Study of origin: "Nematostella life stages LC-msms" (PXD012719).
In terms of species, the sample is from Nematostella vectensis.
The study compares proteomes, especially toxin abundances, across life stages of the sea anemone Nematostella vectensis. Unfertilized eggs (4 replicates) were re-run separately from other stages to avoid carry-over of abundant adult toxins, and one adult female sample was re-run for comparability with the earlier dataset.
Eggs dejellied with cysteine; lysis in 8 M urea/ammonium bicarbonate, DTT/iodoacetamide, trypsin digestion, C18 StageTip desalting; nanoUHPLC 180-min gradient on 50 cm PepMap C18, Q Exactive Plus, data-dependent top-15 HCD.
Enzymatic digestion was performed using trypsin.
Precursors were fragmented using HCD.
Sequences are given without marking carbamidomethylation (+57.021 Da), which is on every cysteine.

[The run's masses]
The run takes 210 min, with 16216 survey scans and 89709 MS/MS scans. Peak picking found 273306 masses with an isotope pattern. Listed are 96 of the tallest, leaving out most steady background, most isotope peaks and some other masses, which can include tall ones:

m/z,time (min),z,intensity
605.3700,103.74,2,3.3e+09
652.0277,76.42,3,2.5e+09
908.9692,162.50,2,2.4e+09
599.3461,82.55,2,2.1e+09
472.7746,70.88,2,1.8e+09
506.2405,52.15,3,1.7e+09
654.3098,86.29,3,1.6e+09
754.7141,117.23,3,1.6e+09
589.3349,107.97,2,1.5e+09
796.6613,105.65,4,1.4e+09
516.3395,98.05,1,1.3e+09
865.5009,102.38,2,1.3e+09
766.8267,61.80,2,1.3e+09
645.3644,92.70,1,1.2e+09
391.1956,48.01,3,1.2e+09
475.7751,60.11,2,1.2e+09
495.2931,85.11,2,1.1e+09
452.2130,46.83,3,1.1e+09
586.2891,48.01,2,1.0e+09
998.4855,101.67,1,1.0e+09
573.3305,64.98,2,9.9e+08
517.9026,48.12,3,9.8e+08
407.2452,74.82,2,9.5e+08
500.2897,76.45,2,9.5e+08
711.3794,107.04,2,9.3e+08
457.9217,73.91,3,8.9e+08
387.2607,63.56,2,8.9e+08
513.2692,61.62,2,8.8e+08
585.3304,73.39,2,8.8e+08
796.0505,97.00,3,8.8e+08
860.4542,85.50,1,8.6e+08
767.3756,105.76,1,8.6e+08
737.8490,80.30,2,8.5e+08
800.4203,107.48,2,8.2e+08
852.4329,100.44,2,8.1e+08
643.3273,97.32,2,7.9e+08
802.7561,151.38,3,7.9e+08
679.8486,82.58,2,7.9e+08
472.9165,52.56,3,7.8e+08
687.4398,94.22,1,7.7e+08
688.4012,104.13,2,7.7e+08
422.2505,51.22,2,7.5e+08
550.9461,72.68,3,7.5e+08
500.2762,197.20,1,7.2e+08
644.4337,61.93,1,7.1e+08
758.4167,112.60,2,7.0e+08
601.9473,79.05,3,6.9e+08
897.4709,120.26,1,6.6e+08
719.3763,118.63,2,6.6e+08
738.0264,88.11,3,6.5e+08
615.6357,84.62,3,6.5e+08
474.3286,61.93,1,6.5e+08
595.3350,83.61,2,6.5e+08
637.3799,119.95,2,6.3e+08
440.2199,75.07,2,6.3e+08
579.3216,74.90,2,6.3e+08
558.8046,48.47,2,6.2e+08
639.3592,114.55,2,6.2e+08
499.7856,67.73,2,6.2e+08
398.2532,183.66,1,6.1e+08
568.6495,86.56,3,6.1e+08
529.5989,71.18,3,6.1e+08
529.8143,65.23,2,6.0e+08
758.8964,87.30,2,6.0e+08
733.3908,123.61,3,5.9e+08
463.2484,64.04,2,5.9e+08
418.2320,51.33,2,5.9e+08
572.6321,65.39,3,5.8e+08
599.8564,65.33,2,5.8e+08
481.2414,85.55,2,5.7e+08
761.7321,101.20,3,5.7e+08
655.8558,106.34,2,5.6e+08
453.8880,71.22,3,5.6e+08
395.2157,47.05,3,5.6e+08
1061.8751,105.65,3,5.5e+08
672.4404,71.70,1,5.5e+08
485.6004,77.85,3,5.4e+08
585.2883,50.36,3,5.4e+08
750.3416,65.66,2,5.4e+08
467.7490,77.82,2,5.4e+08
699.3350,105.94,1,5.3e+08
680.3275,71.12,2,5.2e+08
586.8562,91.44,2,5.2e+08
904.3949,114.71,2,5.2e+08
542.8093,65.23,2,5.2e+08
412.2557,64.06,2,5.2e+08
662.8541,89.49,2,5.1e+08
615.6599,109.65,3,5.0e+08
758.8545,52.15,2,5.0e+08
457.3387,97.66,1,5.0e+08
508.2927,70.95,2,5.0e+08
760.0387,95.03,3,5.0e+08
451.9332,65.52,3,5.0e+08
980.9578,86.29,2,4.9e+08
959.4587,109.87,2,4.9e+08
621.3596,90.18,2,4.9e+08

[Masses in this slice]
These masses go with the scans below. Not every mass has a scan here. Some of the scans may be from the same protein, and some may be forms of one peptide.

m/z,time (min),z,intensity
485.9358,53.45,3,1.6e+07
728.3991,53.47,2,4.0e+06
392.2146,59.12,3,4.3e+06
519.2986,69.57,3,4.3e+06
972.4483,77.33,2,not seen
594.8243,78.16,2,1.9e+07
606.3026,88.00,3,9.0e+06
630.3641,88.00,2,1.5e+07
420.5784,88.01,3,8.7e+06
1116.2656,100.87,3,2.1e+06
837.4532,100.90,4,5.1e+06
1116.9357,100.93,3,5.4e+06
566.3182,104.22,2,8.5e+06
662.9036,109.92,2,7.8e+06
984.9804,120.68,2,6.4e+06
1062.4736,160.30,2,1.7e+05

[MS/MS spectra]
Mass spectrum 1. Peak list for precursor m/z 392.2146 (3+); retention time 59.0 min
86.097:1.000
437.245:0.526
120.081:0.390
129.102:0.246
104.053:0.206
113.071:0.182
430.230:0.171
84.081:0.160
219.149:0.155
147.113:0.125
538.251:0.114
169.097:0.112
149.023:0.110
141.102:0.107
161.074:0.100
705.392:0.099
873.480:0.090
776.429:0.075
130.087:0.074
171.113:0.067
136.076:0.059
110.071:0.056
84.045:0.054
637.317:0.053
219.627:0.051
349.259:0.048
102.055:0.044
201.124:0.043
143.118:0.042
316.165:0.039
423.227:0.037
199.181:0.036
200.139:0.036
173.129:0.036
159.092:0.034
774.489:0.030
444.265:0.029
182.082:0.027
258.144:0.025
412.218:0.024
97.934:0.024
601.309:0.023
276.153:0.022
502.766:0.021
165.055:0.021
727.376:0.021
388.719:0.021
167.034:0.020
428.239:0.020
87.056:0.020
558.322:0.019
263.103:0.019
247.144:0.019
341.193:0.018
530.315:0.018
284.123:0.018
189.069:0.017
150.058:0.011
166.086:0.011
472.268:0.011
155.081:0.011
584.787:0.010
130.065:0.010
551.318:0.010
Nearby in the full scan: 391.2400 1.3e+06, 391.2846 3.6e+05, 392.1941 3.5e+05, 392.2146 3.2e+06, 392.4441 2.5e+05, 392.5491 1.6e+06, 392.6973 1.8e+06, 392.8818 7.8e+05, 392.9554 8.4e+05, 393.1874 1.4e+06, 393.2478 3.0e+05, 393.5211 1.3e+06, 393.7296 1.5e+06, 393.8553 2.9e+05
First choice: LGMPAFKPGEK
Est. probability: 99%
From: Anamorsin homolog (v1g167244, A7S710)
Peaks accounted for: E-18 immonium at 84.045, K-17 immonium at 84.081, L/I immonium at 86.097, E immonium at 102.055, M immonium at 104.053, F immonium at 120.081, y1-18 at 129.102, y1-17 at 130.087, internal PA-28 at 141.102, a2 at 143.118, y1 at 147.113, internal PG at 155.081, internal GM-28 at 161.074, internal PA at 169.097, b2 at 171.113, internal GM at 189.069, y2-18 at 258.144, y2 at 276.153, internal PGE at 284.123, internal PAF at 316.165, y7^2+ at 388.719, y4-18 at 412.218, y8-18^2+ at 428.239, y4 at 430.230, y8^2+ at 437.245, y9^2+ at 502.766, y5 at 558.322, y6 at 705.392, y7 at 776.429, y8 at 873.480

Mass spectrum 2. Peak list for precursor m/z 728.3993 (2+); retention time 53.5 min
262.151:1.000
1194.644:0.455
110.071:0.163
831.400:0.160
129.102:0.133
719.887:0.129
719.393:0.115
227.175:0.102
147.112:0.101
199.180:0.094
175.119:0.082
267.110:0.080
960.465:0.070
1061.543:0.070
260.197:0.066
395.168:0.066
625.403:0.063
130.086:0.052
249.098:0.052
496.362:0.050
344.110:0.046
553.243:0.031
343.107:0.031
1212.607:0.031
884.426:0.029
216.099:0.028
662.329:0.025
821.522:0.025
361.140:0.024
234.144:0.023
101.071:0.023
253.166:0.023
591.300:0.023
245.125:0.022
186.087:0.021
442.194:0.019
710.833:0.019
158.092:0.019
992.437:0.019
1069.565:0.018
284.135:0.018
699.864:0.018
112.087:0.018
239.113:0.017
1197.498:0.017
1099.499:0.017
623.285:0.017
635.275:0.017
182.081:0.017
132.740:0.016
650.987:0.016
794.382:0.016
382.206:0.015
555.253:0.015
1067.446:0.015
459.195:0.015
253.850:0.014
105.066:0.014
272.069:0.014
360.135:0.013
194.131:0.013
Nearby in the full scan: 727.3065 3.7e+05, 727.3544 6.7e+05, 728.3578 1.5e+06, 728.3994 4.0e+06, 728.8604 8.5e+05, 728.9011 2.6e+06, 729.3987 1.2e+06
First choice: LILREPVGSNDSR
Est. probability: 99%
From: Anamorsin homolog (v1g167244, A7S710)
Peaks accounted for: R-17 immonium at 112.087, y1-17 at 158.092, y1 at 175.119, a2 at 199.180, b2 at 227.175, y2-17 at 245.125, y2 at 262.151, b4 at 496.362, b5 at 625.403, y6 at 635.275, prec-18^2+ at 719.393, prec-17^2+ at 719.887, b7 at 821.522, y8 at 831.400, b11 at 1194.644, y11-17 at 1212.607

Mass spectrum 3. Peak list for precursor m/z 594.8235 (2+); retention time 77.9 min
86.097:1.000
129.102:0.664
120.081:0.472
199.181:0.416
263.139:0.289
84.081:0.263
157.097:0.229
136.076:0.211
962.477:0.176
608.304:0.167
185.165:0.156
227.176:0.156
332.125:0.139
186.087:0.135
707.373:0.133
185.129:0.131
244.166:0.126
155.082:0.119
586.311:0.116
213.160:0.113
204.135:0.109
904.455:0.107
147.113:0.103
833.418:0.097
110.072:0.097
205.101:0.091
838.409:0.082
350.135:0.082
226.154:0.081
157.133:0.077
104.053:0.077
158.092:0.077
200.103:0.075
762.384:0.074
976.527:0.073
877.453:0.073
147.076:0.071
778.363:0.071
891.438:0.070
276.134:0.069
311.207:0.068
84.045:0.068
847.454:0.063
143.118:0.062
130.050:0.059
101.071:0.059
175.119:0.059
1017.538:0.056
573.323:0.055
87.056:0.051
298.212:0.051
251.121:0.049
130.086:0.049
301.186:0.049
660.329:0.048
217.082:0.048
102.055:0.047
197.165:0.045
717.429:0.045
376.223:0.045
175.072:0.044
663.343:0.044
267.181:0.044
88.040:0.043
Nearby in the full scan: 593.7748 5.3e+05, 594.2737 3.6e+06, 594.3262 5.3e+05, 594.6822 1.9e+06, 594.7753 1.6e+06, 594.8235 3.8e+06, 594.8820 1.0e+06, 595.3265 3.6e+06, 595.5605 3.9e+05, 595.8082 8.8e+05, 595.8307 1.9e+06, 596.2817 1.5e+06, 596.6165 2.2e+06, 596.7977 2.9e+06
First choice: LLDSSIDNLAK
Est. probability: 90%
From: Uncharacterized protein (NEMVEDRAFT_v1g238341, A7RHN9)
Peaks accounted for: K-17 immonium at 84.081, L/I immonium at 86.097, N immonium at 87.056, D immonium at 88.040, y1-18 at 129.102, y1-17 at 130.086, y1 at 147.113, a2 at 199.181, b2 at 227.176, prec-17^2+ at 586.311, y8 at 847.454, y9 at 962.477
Probably co-isolated: DSFMVGSYGPK, charge 2, m/z 594.27; its peaks: y2 at 244.166, y3 at 301.186, b3 at 350.135, y6 at 608.304, y7 at 707.373, y8 at 838.409

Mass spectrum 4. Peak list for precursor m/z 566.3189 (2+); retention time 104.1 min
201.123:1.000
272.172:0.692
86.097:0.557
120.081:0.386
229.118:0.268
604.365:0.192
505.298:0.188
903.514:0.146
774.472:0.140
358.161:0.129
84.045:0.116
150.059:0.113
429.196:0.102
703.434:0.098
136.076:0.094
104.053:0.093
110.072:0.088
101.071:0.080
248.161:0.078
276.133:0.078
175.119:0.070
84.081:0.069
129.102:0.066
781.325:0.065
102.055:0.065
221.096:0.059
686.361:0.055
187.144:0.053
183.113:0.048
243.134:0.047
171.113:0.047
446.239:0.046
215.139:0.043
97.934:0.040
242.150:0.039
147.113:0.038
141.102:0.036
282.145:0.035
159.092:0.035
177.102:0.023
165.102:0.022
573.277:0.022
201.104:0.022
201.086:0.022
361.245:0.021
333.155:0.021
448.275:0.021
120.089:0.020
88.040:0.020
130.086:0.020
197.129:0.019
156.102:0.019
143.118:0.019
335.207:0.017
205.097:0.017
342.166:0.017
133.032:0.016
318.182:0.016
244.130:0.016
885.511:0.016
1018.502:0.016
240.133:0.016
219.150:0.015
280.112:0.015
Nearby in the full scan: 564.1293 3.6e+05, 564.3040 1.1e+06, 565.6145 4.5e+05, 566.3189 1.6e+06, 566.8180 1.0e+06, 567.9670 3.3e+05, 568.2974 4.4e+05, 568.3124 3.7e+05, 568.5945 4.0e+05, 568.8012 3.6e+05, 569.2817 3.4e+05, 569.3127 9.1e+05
First choice: DIEAVVGSLTK
Est. probability: 99%
From: Anamorsin homolog (v1g167244, A7S710)
Peaks accounted for: E-18 immonium at 84.045, K-17 immonium at 84.081, L/I immonium at 86.097, a1 at 88.040, E immonium at 102.055, y1-18 at 129.102, y1-17 at 130.086, internal AV-28 at 143.118, y1 at 147.113, internal AV at 171.113, internal LT-28 at 187.144, internal LT-18 at 197.129, internal EA at 201.086, a2 at 201.123, internal LT at 215.139, b2 at 229.118, internal IE at 243.134, internal VGS at 244.130, y2 at 248.161, b3 at 358.161, y3 at 361.245, b4 at 429.196, y4 at 448.275, y5 at 505.298, y6 at 604.365, y7 at 703.434, y8 at 774.472, y9-18 at 885.511, y9 at 903.514

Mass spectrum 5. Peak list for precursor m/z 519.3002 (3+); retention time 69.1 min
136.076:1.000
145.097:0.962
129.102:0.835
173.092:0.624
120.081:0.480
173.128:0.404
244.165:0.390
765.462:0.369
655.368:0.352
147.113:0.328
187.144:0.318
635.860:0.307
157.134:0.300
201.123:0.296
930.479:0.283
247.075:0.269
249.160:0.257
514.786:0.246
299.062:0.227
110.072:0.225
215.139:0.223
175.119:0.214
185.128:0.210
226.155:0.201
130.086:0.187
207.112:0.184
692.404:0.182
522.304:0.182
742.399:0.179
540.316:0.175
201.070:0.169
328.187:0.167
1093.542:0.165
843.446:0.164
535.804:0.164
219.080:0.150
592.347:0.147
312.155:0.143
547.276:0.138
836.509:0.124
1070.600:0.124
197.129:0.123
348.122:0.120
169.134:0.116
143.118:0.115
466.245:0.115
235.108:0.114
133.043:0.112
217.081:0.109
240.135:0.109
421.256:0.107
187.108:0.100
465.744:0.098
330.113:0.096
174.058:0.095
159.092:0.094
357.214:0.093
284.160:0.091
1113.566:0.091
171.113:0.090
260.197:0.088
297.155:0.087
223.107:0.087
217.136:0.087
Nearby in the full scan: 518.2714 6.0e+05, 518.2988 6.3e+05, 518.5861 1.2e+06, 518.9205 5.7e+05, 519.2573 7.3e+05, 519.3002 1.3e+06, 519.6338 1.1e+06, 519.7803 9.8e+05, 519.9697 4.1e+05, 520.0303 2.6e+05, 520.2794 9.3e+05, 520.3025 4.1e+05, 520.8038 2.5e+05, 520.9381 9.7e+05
First choice: TALSLSFAPKPAQPK
Est. probability: 99%
From: Anamorsin homolog (v1g167244, A7S710)
Peaks accounted for: F immonium at 120.081, y1-18 at 129.102, y1-17 at 130.086, a2 at 145.097, y1 at 147.113, b2 at 173.092, y2-18 at 226.155, y2 at 244.165, internal PAQ at 297.155, internal PKPAQ at 522.304, y10^2+ at 535.804, y5 at 540.316, y11^2+ at 592.347, y12^2+ at 635.860, y13^2+ at 692.404, y7 at 765.462, y10 at 1070.600

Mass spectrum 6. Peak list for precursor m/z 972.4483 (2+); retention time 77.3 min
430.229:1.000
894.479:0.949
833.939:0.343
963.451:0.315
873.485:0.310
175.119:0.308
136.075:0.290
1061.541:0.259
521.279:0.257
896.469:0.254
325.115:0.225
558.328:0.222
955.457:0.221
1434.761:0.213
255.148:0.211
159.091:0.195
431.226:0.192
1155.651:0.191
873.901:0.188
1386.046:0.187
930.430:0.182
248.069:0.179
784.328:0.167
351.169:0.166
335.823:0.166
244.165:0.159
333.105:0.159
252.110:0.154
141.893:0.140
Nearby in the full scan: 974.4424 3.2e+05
First choice: CSTCPYLGMPAFKPGEK at M+1
Est. probability: 90%
From: Anamorsin homolog (v1g167244, A7S710)
Peaks accounted for: Y immonium at 136.075, b2 at 248.069, y4 at 430.229, y5 at 558.328, y8 at 873.485, prec-17^2+ at 963.451, y10 at 1061.541, y13 at 1434.761

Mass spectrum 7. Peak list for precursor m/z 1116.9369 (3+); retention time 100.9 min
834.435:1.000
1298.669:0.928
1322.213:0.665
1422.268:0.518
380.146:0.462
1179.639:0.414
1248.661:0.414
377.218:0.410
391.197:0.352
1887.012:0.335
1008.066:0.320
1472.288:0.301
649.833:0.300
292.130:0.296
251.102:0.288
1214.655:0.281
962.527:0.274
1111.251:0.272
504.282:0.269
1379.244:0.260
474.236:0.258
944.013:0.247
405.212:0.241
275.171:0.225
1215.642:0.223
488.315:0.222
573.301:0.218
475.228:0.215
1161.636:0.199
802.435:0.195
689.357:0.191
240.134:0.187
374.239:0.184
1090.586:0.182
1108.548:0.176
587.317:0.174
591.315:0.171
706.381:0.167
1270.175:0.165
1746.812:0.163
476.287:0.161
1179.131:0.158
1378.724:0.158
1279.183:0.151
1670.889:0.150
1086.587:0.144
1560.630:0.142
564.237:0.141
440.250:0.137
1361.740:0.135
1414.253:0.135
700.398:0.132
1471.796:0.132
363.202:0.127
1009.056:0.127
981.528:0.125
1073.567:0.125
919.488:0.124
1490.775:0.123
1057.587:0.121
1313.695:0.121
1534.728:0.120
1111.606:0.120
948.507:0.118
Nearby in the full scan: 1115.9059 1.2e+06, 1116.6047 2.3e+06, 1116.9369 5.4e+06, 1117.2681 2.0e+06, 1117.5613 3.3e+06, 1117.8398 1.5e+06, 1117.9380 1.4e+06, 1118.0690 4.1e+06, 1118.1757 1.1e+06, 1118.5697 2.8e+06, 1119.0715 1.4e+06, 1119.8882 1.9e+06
First choice: LSGFVSISQANEVKPSIVEISAQKPSFEVGAK at M+2
Est. probability: 99%
From: Anamorsin homolog (v1g167244, A7S710)
Peaks accounted for: b3-18 at 240.134, y3 at 275.171, internal SGF at 292.130, y4 at 374.239, a4 at 377.218, internal SGFV at 391.197, b4 at 405.212, a5 at 476.287, b5 at 504.282, b6-18 at 573.301, b6 at 591.315, y8 at 834.435, b9 at 919.488, y18^2+ at 944.013, y9 at 962.527, y19^2+ at 1008.066, y20^2+ at 1057.587, y10-17 at 1073.567, y10 at 1090.586, y11 at 1161.636, y22^2+ at 1179.131, y22^2+ isotope at 1179.639, y23^2+ at 1214.655, y12 at 1248.661, y24-17^2+ at 1270.175, y25-17^2+ at 1313.695, y25^2+ at 1322.213, y13 at 1361.740, y26^2+ at 1378.724, b27-17^2+ at 1414.253, y27^2+ at 1422.268, y28^2+ at 1471.796, y28^2+ isotope at 1472.288, y14 at 1490.775, y18 at 1887.012

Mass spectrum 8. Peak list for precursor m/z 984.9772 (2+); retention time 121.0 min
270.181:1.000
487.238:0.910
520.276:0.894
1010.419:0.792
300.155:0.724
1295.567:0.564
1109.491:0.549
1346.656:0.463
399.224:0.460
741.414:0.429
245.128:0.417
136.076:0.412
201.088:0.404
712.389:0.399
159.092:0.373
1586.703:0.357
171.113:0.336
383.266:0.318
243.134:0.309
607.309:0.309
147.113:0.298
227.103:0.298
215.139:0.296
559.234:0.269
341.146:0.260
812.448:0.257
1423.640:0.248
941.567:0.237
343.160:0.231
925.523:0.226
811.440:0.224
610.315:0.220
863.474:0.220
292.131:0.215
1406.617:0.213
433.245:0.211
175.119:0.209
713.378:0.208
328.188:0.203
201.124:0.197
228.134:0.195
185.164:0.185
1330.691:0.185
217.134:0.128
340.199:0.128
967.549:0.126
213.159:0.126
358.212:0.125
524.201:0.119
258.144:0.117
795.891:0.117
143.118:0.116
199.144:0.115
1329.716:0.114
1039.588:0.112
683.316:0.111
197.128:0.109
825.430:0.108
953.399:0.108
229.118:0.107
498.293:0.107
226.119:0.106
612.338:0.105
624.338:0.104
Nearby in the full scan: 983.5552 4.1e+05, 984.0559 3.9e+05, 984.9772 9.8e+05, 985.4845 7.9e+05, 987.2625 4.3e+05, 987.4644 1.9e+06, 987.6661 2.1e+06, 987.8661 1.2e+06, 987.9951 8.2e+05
First choice: none found

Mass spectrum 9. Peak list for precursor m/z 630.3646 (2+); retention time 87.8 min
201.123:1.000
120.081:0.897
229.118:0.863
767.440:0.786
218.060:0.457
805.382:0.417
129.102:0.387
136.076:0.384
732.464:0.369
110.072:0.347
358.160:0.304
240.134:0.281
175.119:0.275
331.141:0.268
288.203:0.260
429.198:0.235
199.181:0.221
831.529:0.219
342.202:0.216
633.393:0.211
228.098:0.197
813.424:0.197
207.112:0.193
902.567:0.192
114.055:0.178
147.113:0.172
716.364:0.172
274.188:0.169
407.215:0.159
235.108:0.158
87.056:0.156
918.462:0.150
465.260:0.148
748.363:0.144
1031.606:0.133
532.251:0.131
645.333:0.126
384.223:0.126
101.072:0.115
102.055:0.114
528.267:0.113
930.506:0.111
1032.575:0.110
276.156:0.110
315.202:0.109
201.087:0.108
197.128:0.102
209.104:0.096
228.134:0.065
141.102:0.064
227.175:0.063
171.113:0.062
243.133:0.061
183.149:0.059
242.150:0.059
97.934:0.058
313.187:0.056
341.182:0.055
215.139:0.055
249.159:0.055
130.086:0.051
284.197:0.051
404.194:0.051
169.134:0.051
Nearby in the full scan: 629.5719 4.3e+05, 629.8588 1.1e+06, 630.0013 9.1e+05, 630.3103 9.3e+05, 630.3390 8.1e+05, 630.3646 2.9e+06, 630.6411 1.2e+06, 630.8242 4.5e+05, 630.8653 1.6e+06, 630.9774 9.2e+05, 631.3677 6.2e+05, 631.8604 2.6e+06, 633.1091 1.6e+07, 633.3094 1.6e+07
Compared with scan 4, this peptide measures about 128.09 Da heavier. Shared peaks include scan 4's b2, b3, b4 and y1. Shifted by that mass: that scan's y5 to 633.393 (y6 here), y6 to 732.464 (y7 here), y7 to 831.529 (y8 here), y8 to 902.567 (y9 here), y9 to 1031.606 (y10 here).
First choice: DIEAVVGSLTKK
Est. probability: 99%
From: Anamorsin homolog (v1g167244, A7S710)
Peaks accounted for: E immonium at 102.055, y1-18 at 129.102, y1-17 at 130.086, y1 at 147.113, a2 at 201.123, b2 at 229.118, b3 at 358.160, b4 at 429.198, b5 at 528.267, y6 at 633.393, y7 at 732.464, y8 at 831.529, y9 at 902.567, y10 at 1031.606

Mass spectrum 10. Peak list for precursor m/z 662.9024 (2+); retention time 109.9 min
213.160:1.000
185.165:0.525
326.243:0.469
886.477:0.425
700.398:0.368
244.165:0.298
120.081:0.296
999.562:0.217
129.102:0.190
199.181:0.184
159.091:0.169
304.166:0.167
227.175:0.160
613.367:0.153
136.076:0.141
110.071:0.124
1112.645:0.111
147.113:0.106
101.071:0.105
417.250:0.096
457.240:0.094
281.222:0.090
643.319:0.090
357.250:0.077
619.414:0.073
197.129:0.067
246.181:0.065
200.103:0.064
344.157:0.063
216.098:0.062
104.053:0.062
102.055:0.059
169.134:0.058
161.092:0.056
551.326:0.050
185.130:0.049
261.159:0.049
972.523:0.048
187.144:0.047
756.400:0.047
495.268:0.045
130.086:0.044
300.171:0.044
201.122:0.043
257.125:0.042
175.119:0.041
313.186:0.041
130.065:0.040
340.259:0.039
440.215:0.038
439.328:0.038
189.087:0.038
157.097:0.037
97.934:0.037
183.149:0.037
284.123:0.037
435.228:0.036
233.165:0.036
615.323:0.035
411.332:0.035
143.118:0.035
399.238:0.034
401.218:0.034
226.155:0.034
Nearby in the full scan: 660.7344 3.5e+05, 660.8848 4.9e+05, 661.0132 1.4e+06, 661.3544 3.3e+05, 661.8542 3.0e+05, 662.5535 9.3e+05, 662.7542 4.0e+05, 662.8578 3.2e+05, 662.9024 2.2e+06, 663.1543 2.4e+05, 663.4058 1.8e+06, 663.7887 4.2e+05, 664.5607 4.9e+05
First choice: VLLLWSGAQLPK
Est. probability: 99%
From: Anamorsin homolog (v1g167244, A7S710)
Peaks accounted for: Q immonium at 101.071, y1-18 at 129.102, y1-17 at 130.086, y1 at 147.113, W immonium at 159.091, a2 at 185.165, internal LL-28 at 199.181, internal AQ at 200.103, b2 at 213.160, internal SGA at 216.098, y2-18 at 226.155, internal LL at 227.175, y2 at 244.165, internal GAQ at 257.125, internal LW at 300.171, internal AQL at 313.186, b3 at 326.243, internal LLL at 340.259, internal SGAQ at 344.157, y3 at 357.250, a4 at 411.332, y8-17^2+ at 435.228, b4 at 439.328, y6 at 613.367, y7 at 700.398, y8 at 886.477, y9 at 999.562, y10 at 1112.645

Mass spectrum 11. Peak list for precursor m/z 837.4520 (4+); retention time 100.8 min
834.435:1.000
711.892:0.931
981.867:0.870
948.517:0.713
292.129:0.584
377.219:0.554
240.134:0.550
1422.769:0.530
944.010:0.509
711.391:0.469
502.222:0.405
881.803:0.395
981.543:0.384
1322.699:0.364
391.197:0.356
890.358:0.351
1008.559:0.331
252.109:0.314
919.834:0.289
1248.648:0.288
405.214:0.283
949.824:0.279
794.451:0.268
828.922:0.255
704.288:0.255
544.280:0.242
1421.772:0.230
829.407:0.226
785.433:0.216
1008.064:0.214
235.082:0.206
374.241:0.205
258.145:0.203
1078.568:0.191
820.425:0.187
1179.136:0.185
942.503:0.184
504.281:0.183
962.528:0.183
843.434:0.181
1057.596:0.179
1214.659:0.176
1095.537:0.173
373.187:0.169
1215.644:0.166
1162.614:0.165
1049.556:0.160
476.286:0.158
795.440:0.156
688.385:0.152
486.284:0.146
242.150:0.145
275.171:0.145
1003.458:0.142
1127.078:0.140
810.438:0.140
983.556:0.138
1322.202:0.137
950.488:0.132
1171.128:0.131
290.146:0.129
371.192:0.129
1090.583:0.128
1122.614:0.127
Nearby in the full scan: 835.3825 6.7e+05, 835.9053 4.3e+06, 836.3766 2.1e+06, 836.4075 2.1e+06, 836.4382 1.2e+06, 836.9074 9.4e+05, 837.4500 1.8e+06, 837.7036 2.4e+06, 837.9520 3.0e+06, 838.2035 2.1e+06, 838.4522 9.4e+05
First choice: LSGFVSISQANEVKPSIVEISAQKPSFEVGAK
Est. probability: 99%
From: Anamorsin homolog (v1g167244, A7S710)
Peaks accounted for: b3-18 at 240.134, b3 at 258.145, y3 at 275.171, internal SGF at 292.129, y4 at 374.241, a4 at 377.219, internal SGFV at 391.197, b4 at 405.214, a5 at 476.286, b5 at 504.281, y15^2+ at 795.440, y8 at 834.435, y25^3+ at 881.803, y18^2+ at 944.010, y27^3+ at 948.517, y9 at 962.528, y28^3+ at 981.543, y19^2+ at 1008.064, y19^2+ isotope at 1008.559, y30^3+ at 1049.556, y20^2+ at 1057.596, y31^3+ at 1078.568, y10 at 1090.583, y22^2+ at 1179.136, y23^2+ at 1214.659, y12 at 1248.648, y25^2+ at 1322.202, y25^2+ isotope at 1322.699, b27^2+ at 1422.769

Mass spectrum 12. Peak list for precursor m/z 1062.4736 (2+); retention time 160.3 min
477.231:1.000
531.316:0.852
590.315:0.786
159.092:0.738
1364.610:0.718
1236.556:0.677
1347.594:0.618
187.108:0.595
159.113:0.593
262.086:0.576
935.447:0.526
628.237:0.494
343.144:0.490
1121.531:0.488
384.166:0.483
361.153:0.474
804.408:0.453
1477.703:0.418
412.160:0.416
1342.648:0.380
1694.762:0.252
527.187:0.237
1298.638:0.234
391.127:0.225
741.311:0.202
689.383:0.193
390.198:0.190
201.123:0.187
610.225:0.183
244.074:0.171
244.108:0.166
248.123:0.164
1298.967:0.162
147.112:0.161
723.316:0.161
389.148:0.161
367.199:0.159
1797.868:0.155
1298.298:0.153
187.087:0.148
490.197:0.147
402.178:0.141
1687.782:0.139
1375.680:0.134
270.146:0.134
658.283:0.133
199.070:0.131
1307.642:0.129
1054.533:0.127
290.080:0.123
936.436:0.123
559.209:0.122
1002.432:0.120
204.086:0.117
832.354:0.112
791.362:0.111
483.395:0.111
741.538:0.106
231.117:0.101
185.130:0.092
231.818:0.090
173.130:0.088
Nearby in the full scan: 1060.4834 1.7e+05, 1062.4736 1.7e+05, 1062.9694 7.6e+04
First choice: no peptide assigned

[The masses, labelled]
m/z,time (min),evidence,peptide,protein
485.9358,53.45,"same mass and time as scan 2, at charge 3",LILREPVGSNDSR,v1g167244
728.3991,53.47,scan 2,LILREPVGSNDSR,v1g167244
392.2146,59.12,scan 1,LGMPAFKPGEK,v1g167244
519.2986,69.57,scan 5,TALSLSFAPKPAQPK,v1g167244
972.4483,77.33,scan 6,CSTCPYLGMPAFKPGEK at M+1,v1g167244
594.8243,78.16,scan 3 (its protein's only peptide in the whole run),LLDSSIDNLAK,Uncharacterized protein (A7RHN9) (rests on one peptide)
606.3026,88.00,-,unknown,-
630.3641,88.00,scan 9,DIEAVVGSLTKK,v1g167244
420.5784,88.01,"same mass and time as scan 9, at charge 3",DIEAVVGSLTKK,v1g167244
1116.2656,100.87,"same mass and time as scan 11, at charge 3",LSGFVSISQANEVKPSIVEISAQKPSFEVGAK,v1g167244
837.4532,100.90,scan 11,LSGFVSISQANEVKPSIVEISAQKPSFEVGAK,v1g167244
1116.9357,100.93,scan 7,LSGFVSISQANEVKPSIVEISAQKPSFEVGAK at M+2,v1g167244
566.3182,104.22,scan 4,DIEAVVGSLTK,v1g167244
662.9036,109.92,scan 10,VLLLWSGAQLPK,v1g167244
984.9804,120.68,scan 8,unknown,-
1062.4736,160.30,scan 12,unknown,-

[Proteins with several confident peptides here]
- Scans 1, 2, 4, 5, 6, 7, 9, 10 and 11: 8 peptides of Anamorsin homolog (v1g167244, A7S710). These scans cover residues 11-34, 92-104, 115-161 and 254-270 of its 282 residues.